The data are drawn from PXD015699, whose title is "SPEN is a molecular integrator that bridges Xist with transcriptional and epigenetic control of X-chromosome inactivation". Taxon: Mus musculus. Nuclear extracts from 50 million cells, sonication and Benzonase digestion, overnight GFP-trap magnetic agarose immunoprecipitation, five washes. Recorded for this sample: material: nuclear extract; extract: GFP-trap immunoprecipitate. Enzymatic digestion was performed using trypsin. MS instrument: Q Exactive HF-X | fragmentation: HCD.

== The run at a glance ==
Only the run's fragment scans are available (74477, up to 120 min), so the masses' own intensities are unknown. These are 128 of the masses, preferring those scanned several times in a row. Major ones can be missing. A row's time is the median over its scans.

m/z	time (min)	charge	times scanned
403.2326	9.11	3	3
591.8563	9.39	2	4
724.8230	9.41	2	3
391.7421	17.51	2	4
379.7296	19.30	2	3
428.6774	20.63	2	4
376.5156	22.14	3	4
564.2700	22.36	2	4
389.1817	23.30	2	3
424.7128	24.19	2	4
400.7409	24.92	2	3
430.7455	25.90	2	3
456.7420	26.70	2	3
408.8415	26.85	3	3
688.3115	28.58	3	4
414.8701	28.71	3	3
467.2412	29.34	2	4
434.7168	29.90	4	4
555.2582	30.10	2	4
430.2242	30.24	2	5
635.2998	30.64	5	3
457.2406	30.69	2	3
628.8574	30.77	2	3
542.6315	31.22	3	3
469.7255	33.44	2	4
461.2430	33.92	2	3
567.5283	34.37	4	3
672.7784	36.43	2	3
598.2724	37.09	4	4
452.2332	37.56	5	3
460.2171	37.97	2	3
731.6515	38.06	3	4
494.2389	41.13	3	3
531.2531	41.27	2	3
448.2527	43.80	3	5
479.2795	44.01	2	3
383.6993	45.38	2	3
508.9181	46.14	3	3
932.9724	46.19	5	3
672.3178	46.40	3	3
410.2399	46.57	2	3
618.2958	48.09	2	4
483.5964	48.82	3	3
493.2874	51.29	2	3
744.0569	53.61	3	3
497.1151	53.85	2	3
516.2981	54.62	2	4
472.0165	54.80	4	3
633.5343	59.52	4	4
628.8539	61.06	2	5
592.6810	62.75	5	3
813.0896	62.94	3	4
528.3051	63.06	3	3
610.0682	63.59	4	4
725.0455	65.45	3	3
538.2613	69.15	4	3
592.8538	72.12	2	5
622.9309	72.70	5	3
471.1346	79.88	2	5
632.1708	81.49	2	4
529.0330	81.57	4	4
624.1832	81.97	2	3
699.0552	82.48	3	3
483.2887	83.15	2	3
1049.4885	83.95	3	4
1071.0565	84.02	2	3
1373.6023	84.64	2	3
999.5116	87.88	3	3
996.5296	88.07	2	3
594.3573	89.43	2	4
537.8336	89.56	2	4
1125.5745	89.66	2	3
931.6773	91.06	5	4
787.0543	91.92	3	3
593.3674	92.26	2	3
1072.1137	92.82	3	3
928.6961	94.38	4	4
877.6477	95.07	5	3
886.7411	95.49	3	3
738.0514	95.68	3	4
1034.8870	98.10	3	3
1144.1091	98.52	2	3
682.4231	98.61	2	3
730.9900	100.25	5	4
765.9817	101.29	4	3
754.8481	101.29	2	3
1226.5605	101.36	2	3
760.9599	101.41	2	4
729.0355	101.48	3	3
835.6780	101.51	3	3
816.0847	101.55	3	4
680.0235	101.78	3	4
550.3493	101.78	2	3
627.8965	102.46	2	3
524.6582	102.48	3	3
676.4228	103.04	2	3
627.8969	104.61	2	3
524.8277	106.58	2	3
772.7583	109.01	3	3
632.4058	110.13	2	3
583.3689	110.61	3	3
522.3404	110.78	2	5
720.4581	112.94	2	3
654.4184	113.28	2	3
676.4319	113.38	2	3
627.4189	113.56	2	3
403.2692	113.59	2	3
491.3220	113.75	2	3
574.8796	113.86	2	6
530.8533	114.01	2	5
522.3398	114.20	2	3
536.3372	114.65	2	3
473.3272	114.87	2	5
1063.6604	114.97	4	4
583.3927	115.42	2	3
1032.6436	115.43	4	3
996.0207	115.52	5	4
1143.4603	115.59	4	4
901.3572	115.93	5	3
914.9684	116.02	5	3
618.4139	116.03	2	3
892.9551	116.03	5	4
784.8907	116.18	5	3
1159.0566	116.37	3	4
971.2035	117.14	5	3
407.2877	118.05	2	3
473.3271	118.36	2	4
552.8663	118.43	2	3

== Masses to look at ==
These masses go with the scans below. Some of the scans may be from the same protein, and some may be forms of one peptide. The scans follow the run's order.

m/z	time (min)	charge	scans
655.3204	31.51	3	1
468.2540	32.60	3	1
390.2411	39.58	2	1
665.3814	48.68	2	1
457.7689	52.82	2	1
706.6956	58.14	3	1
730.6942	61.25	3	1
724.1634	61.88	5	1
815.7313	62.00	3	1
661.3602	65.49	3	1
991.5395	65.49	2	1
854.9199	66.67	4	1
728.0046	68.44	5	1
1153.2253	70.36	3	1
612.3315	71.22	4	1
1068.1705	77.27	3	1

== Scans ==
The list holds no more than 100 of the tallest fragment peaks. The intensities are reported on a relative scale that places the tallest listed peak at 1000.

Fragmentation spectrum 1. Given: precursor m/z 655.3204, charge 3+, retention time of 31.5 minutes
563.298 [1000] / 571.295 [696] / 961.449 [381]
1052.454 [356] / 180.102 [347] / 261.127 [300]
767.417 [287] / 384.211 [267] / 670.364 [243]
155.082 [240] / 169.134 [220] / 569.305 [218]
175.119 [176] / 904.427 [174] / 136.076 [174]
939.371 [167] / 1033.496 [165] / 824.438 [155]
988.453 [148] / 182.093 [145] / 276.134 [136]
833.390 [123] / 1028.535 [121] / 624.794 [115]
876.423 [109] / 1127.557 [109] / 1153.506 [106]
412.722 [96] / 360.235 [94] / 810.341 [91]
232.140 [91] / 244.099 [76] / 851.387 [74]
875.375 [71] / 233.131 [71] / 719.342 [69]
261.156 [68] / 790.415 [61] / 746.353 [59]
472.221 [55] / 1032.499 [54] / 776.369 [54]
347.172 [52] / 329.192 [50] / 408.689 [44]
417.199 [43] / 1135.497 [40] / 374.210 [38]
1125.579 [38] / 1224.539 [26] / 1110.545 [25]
Candidate: unknown

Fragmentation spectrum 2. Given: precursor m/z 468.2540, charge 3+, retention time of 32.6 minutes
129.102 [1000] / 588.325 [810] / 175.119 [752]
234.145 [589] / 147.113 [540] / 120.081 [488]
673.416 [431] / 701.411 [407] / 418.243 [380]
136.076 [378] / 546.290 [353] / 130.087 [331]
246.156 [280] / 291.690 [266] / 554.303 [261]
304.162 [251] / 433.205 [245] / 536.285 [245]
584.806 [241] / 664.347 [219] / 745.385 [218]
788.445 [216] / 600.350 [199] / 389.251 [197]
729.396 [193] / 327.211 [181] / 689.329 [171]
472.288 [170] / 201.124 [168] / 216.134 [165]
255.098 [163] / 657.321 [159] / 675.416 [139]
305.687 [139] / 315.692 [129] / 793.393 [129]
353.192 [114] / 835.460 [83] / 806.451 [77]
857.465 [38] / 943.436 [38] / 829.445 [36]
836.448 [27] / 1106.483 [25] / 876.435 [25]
Candidate: RKEIMAQLEER
Estimated confidence: 98%
Source protein: Roquin-1 (Rc3h1, Q4VGL6)
Fragment assignments: 175.12 [y1]; 304.16 [y2]; 433.21 [y3]; 546.29 [y4]; 657.32 [y5-17]; 745.39 [y6]; 857.47 [b7]

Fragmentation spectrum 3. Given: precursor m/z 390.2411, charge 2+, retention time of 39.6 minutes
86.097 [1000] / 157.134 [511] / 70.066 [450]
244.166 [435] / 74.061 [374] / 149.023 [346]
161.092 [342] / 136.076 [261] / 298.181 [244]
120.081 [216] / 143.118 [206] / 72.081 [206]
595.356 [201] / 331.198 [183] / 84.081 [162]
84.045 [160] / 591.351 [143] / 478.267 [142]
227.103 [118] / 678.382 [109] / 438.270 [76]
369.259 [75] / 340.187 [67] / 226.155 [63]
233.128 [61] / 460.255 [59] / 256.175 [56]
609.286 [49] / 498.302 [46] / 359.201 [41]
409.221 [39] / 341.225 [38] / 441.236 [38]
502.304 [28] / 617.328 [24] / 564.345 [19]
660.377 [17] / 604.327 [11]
Candidate: AIPELTK(+8.01)
Estimated confidence: 60%
Source protein: Catenin beta-1 (Ctnnb1, Q02248) (or a close relative), if the peptide is right
Fragment assignments: 70.07 [imm. P]; 74.06 [imm. T]; 84.05 [imm. E-18]; 86.10 [imm. L/I]; 157.13 [a2]; 256.18 [y2]; 298.18 [y5^2]; 340.19 [internal IPE]; 369.26 [y3]; 441.24 [internal PELT]; 498.30 [y4]; 595.36 [y5]

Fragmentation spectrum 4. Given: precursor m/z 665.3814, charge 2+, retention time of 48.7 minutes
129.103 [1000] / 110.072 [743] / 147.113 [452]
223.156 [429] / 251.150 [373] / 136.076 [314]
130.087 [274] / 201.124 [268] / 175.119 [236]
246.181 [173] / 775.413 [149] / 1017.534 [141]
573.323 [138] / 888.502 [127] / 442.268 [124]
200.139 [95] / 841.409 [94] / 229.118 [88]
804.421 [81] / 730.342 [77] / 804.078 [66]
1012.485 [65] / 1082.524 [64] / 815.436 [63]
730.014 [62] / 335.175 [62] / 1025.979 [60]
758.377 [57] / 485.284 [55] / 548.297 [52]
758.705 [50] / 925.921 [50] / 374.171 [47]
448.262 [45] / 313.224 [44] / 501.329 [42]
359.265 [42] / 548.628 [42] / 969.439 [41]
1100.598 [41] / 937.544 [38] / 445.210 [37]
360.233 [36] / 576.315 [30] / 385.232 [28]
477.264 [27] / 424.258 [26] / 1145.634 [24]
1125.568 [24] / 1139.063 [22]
Candidate: LAKEIAQQLGMK
Estimated confidence: 99%
Source protein: NADH dehydrogenase [ubiquinone] 1 alpha subcomplex subunit 10, mitochondrial (Ndufa10, Q99LC3)
Fragment assignments: 129.10 [y1-18]; 130.09 [y1-17]; 147.11 [y1]; 313.22 [b3]; 335.18 [y3]; 424.26 [b4-18]; 442.27 [b4]; 448.26 [y4]; 573.32 [y10^2]; 576.32 [y5]; 758.38 [y7-17]; 775.41 [y7]; 888.50 [y8]; 1017.53 [y9]; 1145.63 [y10]

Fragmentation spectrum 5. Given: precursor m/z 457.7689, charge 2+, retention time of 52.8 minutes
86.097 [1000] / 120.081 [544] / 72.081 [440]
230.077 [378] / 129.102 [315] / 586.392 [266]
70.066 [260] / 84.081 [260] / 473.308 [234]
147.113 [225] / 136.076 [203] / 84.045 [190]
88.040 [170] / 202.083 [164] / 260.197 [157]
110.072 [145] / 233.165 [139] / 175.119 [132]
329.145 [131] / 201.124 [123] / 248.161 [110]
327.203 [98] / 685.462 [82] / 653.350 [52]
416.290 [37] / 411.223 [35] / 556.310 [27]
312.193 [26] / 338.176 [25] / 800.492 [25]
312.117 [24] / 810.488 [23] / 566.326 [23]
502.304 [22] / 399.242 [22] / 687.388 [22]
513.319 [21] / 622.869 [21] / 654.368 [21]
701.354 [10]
Candidate: NDVLGGVLK
Estimated confidence: 99%
Source protein: E3 ubiquitin-protein ligase RNF169 (Rnf169, E9Q7F2)
Fragment assignments: 72.08 [imm. V]; 84.08 [imm. K-17]; 86.10 [imm. L/I]; 88.04 [imm. D]; 129.10 [y1-18]; 147.11 [y1]; 202.08 [a2]; 230.08 [b2]; 260.20 [y2]; 312.12 [b3-17]; 327.20 [internal VLGG]; 329.15 [b3]; 416.29 [y4]; 473.31 [y5]; 586.39 [y6]; 685.46 [y7]; 800.49 [y8]

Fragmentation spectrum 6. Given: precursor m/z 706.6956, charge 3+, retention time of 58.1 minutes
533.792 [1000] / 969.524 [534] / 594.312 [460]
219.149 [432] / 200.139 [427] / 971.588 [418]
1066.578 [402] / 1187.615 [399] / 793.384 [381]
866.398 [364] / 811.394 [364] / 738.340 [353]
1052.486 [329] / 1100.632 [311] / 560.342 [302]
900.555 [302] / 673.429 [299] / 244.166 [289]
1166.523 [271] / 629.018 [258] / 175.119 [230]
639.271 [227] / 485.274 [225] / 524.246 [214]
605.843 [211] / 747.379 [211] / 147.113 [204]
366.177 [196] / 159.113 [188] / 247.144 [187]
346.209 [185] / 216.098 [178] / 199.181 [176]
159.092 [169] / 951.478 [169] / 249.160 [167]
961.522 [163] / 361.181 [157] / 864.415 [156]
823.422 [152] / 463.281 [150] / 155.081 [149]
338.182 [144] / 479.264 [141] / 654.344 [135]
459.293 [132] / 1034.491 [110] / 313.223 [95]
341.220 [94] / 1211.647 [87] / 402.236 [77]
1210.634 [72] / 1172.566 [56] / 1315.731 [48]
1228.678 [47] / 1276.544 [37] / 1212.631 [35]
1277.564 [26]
Candidate: LDHLSSSAPGSPPDLLESAPK
Estimated confidence: 90%
Source protein: Roquin-1 (Rc3h1, Q4VGL6)
Fragment assignments: 147.11 [y1]; 244.17 [y2]; 338.18 [a3]; 366.18 [b3]; 402.24 [y4]; 479.26 [b4]; 533.79 [y10^2]; 654.34 [y13^2]; 793.38 [b8-18]; 811.39 [b8]; 969.52 [y9]; 1034.49 [b11-18]; 1066.58 [y10]; 1210.63 [y12]; 1211.65 [y12 M+1]
Further peaks fit a co-eluting peptide: FVNWQVDGEYR, 2+, precursor 706.83. Ions: 175.12 [y1]; 247.14 [b2]; 524.25 [y4]; 639.27 [y5]; 738.34 [y6]; 866.40 [y7]; 1052.49 [y8]; 1166.52 [y9]

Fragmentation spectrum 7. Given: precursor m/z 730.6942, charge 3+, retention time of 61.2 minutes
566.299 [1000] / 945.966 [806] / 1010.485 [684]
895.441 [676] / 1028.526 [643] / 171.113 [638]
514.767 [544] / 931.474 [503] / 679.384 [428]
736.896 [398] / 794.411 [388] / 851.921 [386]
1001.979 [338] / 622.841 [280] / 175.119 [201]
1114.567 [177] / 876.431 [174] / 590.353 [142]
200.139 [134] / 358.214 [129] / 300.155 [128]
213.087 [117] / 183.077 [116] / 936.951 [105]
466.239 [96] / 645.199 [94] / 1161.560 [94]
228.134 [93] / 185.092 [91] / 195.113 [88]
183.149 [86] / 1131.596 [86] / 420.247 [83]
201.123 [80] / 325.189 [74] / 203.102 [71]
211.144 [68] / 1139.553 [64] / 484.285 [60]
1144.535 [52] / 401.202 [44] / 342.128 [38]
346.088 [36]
Candidate: AVETSDDDLIPFGDRPTVSR
Estimated confidence: 99%
Source protein: Roquin-1 (Rc3h1, Q4VGL6)
Fragment assignments: 171.11 [b2]; 175.12 [y1]; 183.15 [internal IP-28]; 201.12 [internal TV]; 211.14 [internal IP]; 300.16 [b3]; 346.09 [internal DDD]; 358.21 [y6^2]; 401.20 [b4]; 566.30 [y10^2]; 622.84 [y11^2]; 679.38 [y12^2]; 736.90 [y13^2]; 794.41 [y14^2]; 851.92 [y15^2]; 895.44 [y16^2]; 936.95 [y17-18^2]; 945.97 [y17^2]; 1001.98 [y18-17^2]; 1010.49 [y18^2]; 1114.57 [y10-17]; 1131.60 [y10]

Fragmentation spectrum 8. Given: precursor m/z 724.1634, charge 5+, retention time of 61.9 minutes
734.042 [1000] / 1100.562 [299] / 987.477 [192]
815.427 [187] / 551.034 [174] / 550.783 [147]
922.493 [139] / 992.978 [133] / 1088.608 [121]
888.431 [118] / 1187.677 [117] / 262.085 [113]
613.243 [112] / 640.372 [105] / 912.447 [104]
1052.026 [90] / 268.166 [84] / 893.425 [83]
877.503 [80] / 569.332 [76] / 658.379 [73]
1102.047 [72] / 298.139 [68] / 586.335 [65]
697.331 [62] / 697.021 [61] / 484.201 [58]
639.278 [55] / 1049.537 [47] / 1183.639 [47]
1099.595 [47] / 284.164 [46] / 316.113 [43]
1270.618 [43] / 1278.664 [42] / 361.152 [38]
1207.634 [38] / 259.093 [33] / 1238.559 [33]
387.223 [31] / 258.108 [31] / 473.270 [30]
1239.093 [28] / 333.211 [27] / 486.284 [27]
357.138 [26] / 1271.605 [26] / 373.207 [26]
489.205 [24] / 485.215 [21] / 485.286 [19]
Candidate: ATLTSLAPEAGEEFPGSDTIHSSKERPSLAFNTR
Estimated confidence: 60%
Source protein: E3 ubiquitin-protein ligase RNF169 (Rnf169, E9Q7F2), if the peptide is right
Fragment assignments: 258.11 [internal EAG]; 259.09 [internal EE]; 268.17 [b3-18]; 298.14 [internal APE]; 316.11 [internal GEE]; 357.14 [internal PGSD]; 373.21 [internal TSLA]; 387.22 [b4]; 484.20 [internal PEAGE]; 569.33 [b6-18]; 613.24 [internal PEAGEE]; 640.37 [b7-18]; 658.38 [b7]; 734.04 [y20^3]; 815.43 [y14^2]; 922.49 [y16^2]; 1052.03 [y19^2]; 1100.56 [y20^2]; 1270.62 [b13]

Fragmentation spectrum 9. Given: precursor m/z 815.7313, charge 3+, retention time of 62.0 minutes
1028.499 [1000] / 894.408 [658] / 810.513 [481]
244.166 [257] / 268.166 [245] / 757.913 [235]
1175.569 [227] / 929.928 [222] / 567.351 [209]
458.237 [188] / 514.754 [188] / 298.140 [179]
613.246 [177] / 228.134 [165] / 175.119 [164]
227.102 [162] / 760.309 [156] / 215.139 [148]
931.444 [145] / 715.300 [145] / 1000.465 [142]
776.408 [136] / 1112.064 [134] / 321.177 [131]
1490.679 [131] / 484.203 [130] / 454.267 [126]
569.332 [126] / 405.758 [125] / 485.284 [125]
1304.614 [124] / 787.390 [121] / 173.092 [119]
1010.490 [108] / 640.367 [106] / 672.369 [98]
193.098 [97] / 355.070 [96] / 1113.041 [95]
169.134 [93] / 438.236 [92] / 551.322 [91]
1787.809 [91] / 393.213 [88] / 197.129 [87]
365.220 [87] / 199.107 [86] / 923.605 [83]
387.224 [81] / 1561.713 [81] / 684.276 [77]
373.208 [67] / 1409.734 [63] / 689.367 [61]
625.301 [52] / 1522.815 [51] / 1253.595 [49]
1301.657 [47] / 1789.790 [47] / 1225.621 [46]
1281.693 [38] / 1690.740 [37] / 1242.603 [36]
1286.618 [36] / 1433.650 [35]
Candidate: ATLTSLAPEAGEEFPGSDTIHSSK
Estimated confidence: 99%
Source protein: E3 ubiquitin-protein ligase RNF169 (Rnf169, E9Q7F2)
Fragment assignments: 173.09 [b2]; 197.13 [internal TL-18]; 199.11 [internal PE-28]; 215.14 [internal TL]; 227.10 [internal PE]; 268.17 [b3-18]; 298.14 [internal APE]; 321.18 [y3]; 373.21 [internal TSLA]; 387.22 [b4]; 458.24 [y4]; 484.20 [internal PEAGE]; 514.75 [y10^2]; 569.33 [b6-18]; 613.25 [internal PEAGEE]; 640.37 [b7-18]; 672.37 [y6]; 787.39 [y7]; 894.41 [y17^2]; 929.93 [y18^2]; 931.44 [y9]; 1010.49 [y10-18]; 1028.50 [y10]; 1175.57 [y11]; 1304.61 [y12]; 1433.65 [y13]; 1490.68 [y14]; 1561.71 [y15]; 1690.74 [y16]; 1787.81 [y17]

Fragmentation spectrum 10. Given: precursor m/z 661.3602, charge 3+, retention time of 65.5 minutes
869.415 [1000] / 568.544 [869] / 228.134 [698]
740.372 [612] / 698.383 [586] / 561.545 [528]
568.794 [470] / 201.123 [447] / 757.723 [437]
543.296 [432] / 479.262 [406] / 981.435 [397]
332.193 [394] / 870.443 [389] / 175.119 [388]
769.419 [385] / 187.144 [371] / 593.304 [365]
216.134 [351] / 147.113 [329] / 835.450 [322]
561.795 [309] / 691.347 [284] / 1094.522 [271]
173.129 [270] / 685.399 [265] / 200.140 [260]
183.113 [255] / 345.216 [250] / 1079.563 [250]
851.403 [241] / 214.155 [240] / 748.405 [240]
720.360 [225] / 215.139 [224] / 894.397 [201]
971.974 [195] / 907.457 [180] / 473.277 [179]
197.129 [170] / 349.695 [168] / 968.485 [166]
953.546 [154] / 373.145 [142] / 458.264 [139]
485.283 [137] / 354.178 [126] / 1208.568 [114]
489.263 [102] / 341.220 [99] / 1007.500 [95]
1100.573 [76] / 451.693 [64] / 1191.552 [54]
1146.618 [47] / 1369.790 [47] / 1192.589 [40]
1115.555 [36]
Candidate: TLYQGAGPLQAIAPQGAPTK
Estimated confidence: 90%
Source protein: Roquin-1 (Rc3h1, Q4VGL6)
Fragment assignments: 147.11 [y1]; 187.14 [a2]; 197.13 [b2-18]; 215.14 [b2]; 228.13 [y5-18^2]; 345.22 [y3]; 349.70 [y7^2]; 354.18 [internal APQG]; 473.28 [y5]; 691.35 [b7]; 698.38 [y7]; 769.42 [y8]; 953.55 [y10]; 1100.57 [b11]

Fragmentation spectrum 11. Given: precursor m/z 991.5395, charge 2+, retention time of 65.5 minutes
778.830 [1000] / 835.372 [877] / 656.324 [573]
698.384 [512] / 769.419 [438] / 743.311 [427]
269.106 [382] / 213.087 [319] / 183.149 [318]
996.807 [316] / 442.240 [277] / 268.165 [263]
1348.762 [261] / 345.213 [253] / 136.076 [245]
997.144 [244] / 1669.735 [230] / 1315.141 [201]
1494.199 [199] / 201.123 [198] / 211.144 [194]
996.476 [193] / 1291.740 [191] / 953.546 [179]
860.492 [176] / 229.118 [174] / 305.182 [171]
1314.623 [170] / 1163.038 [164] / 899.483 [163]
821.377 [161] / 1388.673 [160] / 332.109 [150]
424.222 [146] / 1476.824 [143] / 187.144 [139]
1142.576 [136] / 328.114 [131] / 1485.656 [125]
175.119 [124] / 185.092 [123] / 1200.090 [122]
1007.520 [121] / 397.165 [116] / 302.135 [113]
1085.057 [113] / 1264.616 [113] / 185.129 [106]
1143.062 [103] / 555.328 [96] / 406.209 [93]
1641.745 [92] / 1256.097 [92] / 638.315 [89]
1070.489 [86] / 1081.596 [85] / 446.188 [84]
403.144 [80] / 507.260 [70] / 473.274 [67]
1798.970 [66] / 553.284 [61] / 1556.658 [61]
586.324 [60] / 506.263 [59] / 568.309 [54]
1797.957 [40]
Same neutral mass as scan 10, in a different charge state and at about the same time. Shared peaks include scan 10's y3, y5, y7, y8 and y10.
Candidate: TLYQGAGPLQAIAPQGAPTK
Estimated confidence: 90%
Source protein: Roquin-1 (Rc3h1, Q4VGL6)
Fragment assignments: 136.08 [imm. Y]; 187.14 [a2]; 345.21 [y3]; 473.27 [y5]; 506.26 [b4]; 698.38 [y7]; 769.42 [y8]; 953.55 [y10]; 1081.60 [y11]; 1291.74 [y13]; 1348.76 [y14]; 1476.82 [y16]

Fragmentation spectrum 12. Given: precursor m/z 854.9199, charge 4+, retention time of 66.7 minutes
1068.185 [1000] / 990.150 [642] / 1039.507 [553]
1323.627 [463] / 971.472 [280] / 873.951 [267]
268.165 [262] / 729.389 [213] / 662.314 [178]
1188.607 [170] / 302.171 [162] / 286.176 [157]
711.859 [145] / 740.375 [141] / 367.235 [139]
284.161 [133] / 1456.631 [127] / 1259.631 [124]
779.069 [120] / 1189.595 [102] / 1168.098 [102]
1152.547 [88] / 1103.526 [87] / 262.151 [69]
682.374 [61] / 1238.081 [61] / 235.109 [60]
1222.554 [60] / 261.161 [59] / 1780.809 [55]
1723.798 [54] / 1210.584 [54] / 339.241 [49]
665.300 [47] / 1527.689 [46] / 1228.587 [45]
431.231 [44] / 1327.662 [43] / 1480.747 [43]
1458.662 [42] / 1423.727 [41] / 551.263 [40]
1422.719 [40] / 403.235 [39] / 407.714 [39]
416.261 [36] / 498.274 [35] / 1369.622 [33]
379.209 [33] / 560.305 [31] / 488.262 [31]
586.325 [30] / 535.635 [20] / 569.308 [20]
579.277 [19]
Candidate: TLSFGSDLNYATREDAPVGPHLQSMPSEQIR
Estimated confidence: 90%
Source protein: Eukaryotic translation initiation factor 3 subunit A (Eif3a, P23116)
Fragment assignments: 235.11 [internal SF]; 268.17 [internal APV]; 284.16 [b3-18]; 302.17 [b3]; 379.21 [internal HLQ]; 416.26 [y3]; 431.23 [b4-18]; 488.26 [internal PVGPH]; 711.86 [y12^2]; 729.39 [y6]; 740.38 [y13^2]; 873.95 [y16^2]; 990.15 [y27^3]; 1068.19 [y29^3]; 1188.61 [y10]; 1422.72 [y12]; 1423.73 [y12 M+1]; 1723.80 [b16-18]

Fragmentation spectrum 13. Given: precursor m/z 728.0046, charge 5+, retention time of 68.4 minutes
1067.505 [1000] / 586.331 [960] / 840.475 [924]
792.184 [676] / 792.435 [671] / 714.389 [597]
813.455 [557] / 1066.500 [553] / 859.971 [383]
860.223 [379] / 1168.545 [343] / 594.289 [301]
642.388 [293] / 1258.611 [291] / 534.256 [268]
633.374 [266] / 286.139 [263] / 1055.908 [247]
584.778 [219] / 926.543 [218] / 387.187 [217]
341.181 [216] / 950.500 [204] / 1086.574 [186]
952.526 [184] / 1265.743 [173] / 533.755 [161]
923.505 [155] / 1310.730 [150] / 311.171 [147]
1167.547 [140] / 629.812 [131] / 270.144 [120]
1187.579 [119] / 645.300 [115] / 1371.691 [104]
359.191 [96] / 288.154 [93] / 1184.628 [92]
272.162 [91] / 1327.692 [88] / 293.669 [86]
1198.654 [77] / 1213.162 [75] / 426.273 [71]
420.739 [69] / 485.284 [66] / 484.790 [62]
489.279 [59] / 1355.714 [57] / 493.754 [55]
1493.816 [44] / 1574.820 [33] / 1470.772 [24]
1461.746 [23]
Candidate: SISALPVNPHPVPPRGPTDLPPMPVTKPIQMVPR
Estimated confidence: 60%
Source protein: Roquin-1 (Rc3h1, Q4VGL6), if the peptide is right
Fragment assignments: 270.14 [b3-18]; 288.15 [b3]; 341.18 [b4-18]; 359.19 [b4]; 420.74 [y7^2]; 484.79 [y8^2]; 633.37 [y11^2]; 840.48 [y7]; 1265.74 [y11]; 1310.73 [y24^2]; 1493.82 [y13]

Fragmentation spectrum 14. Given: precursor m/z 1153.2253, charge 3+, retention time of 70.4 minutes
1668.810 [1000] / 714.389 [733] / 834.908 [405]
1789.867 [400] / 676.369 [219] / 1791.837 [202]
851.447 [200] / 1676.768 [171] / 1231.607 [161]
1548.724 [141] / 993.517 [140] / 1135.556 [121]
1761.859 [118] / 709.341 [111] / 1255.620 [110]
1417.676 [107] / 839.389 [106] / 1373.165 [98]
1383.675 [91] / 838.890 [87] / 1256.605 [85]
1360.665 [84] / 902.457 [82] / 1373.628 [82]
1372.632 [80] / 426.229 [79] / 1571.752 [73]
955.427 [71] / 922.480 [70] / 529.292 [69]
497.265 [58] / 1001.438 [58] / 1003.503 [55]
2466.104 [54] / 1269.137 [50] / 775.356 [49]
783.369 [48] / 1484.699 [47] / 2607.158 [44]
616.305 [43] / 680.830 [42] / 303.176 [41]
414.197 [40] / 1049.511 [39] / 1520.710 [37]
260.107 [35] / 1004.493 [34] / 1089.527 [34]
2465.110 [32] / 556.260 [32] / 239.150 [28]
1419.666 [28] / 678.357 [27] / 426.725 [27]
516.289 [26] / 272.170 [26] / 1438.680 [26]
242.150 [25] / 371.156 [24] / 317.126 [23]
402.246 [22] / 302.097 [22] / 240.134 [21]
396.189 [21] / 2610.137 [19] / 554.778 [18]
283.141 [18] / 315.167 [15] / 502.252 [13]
Candidate: VRAAMFPETLDEGMQIPSTQFDAAHPTNVQR
Estimated confidence: 99%
Source protein: Catenin beta-1 (Ctnnb1, Q02248)
Fragment assignments: 239.15 [b2-17]; 242.15 [internal QI]; 260.11 [internal MQ]; 302.10 [internal DEG]; 303.18 [y2]; 315.17 [internal TNV]; 317.13 [internal GMQ]; 402.25 [y3]; 414.20 [internal PSTQ]; 426.23 [y7^2]; 497.27 [y9^2]; 502.25 [b9^2]; 516.29 [y4]; 529.29 [b5]; 554.78 [y10^2]; 556.26 [internal PETLD]; 616.31 [b11^2]; 676.37 [b6]; 680.83 [b12^2]; 709.34 [b13^2]; 714.39 [y6]; 834.91 [y15^2]; 838.89 [b15^2]; 839.39 [b15^2 M+1]; 851.45 [y7]; 902.46 [b8]; 922.48 [y8]; 993.52 [y9]; 1003.50 [b9]; 1049.51 [y19^2]; 1231.61 [b11]; 1255.62 [y11]; 1360.67 [b12]; 1372.63 [b25^2]; 1383.68 [y12]; 1417.68 [b13]; 1484.70 [y13]; 1548.72 [b14]; 1571.75 [y14]; 1668.81 [y15]; 1676.77 [b15]; 1761.86 [a16]; 1789.87 [b16]; 2465.11 [b22]; 2466.10 [b22 M+1]

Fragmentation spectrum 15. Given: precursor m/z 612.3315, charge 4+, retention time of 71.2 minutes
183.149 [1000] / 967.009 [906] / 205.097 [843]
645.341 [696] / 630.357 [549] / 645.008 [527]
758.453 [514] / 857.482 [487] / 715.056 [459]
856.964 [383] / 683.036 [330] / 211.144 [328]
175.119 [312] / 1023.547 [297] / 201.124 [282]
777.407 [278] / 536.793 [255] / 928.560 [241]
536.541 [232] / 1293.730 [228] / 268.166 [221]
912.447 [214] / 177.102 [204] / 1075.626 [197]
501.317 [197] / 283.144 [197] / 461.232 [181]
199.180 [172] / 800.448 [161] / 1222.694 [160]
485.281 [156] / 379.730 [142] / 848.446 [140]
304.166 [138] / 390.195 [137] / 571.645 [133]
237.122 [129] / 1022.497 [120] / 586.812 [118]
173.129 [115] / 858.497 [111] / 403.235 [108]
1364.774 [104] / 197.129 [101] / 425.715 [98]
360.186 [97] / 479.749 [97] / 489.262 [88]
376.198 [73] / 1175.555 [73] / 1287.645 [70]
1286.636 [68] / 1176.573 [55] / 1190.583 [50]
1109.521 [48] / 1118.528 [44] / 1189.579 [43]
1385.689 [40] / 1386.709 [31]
Candidate: FGVPLGYGGPHAAFFAVKENLVR
Estimated confidence: 99%
Source protein: Glycine dehydrogenase (decarboxylating), mitochondrial (Gldc, Q91W43)
Fragment assignments: 175.12 [y1]; 177.10 [a2]; 183.15 [internal PL-28]; 197.13 [internal VP]; 205.10 [b2]; 211.14 [internal PL]; 268.17 [internal PLG]; 304.17 [b3]; 379.73 [y6^2]; 501.32 [y4]; 536.54 [y20^4]; 536.79 [y20^4 M+1]; 571.65 [y16^3]; 630.36 [y5]; 645.01 [y18^3]; 645.34 [y18^3 M+1]; 715.06 [y20^3]; 758.45 [y6]; 856.96 [y16^2]; 928.56 [y8]; 967.01 [y18^2]; 1023.55 [y19^2]; 1075.63 [y9]; 1222.69 [y10]; 1293.73 [y11]; 1364.77 [y12]

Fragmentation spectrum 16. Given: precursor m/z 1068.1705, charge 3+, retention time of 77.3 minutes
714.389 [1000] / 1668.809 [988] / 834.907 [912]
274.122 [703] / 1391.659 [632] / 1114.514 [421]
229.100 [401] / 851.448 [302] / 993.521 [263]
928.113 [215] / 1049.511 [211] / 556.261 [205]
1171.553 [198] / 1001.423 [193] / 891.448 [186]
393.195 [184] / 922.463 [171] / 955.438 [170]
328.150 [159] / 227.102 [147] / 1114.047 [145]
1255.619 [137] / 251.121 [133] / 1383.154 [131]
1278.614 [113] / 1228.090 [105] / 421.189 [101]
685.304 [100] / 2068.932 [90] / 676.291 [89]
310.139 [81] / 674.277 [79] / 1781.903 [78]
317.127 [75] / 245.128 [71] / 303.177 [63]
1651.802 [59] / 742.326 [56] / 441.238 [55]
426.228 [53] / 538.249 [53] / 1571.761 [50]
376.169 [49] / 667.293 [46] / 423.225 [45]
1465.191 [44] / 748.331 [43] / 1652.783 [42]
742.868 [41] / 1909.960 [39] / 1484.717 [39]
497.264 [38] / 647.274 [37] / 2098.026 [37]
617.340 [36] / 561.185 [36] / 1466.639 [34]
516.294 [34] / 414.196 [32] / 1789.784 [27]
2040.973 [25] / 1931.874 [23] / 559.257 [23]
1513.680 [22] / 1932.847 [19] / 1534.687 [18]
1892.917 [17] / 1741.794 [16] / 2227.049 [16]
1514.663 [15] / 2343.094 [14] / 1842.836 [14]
Against scan 14, this peptide measures about 255.16 Da lighter. The peaks in common include that scan's y9, y9^2, y11, y13, y14, y15, y15^2 and y19^2. Moved by the same mass: scan 14's b5 to 274.12 (b3 here), b9 to 748.33 (b7 here), b16 to 1534.69 (b14 here).
Candidate: AAMFPETLDEGMQIPSTQFDAAHPTNVQR
Estimated confidence: 99%
Source protein: Catenin beta-1 (Ctnnb1, Q02248)
Fragment assignments: 227.10 [internal PE]; 245.13 [internal FP]; 274.12 [b3]; 303.18 [y2]; 310.14 [internal PET-18]; 317.13 [internal GMQ]; 328.15 [internal PET]; 376.17 [internal MFP]; 393.20 [a4]; 414.20 [internal PSTQ]; 421.19 [b4]; 426.23 [y7^2]; 497.26 [y9^2]; 516.29 [y4]; 556.26 [internal PETLD]; 617.34 [y5]; 676.29 [internal PSTQFD]; 685.30 [internal PETLDE]; 714.39 [y6]; 742.87 [y13^2]; 748.33 [b7]; 834.91 [y15^2]; 851.45 [y7]; 891.45 [y16^2]; 993.52 [y9]; 1049.51 [y19^2]; 1114.05 [y20^2]; 1171.55 [y21^2]; 1228.09 [y22^2]; 1255.62 [y11]; 1278.61 [y23^2]; 1383.15 [y25-17^2]; 1391.66 [y25^2]; 1465.19 [y26^2]; 1484.72 [y13]; 1534.69 [b14]; 1571.76 [y14]; 1651.80 [y15-17]; 1668.81 [y15]; 1781.90 [y16]; 1892.92 [y17-17]; 1909.96 [y17]; 2040.97 [y18]; 2098.03 [y19]; 2227.05 [y20]

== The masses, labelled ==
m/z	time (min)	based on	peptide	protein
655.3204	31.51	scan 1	unknown	-
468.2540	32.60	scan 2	RKEIMAQLEER	Rc3h1
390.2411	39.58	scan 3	AIPELTK(+8.01) (uncertain)	Ctnnb1 (or a close relative), if the peptide is right
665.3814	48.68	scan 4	LAKEIAQQLGMK	Ndufa10
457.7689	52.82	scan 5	NDVLGGVLK	Rnf169
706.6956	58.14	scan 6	LDHLSSSAPGSPPDLLESAPK	Rc3h1
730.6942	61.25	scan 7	AVETSDDDLIPFGDRPTVSR	Rc3h1
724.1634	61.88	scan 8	ATLTSLAPEAGEEFPGSDTIHSSKERPSLAFNTR (uncertain)	Rnf169, if the peptide is right
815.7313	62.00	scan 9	ATLTSLAPEAGEEFPGSDTIHSSK	Rnf169
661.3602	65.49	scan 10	TLYQGAGPLQAIAPQGAPTK	Rc3h1
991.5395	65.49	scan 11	TLYQGAGPLQAIAPQGAPTK	Rc3h1
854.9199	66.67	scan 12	TLSFGSDLNYATREDAPVGPHLQSMPSEQIR	Eif3a
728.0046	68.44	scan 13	SISALPVNPHPVPPRGPTDLPPMPVTKPIQMVPR (uncertain)	Rc3h1, if the peptide is right
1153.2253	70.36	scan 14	VRAAMFPETLDEGMQIPSTQFDAAHPTNVQR	Ctnnb1
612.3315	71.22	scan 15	FGVPLGYGGPHAAFFAVKENLVR	Gldc
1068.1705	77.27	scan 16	AAMFPETLDEGMQIPSTQFDAAHPTNVQR	Ctnnb1

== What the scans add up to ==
- Scans 2, 6, 7, 10 and 11: 4 peptides of Roquin-1 (Rc3h1, Q4VGL6). These scans cover residues 525-545, 756-766, 857-876 and 886-905 of its 1130 residues. Scan 13 may belong here too.
- Scans 5 and 9: 2 peptides of E3 ubiquitin-protein ligase RNF169 (Rnf169, E9Q7F2). These scans cover residues 437-460 and 567-575 of its 694 residues. Scan 8 may belong here too.
- Scans 14 and 16: 2 peptides of Catenin beta-1 (Ctnnb1, Q02248). These scans cover residues 94-124 of its 781 residues. Scan 3 may belong here too.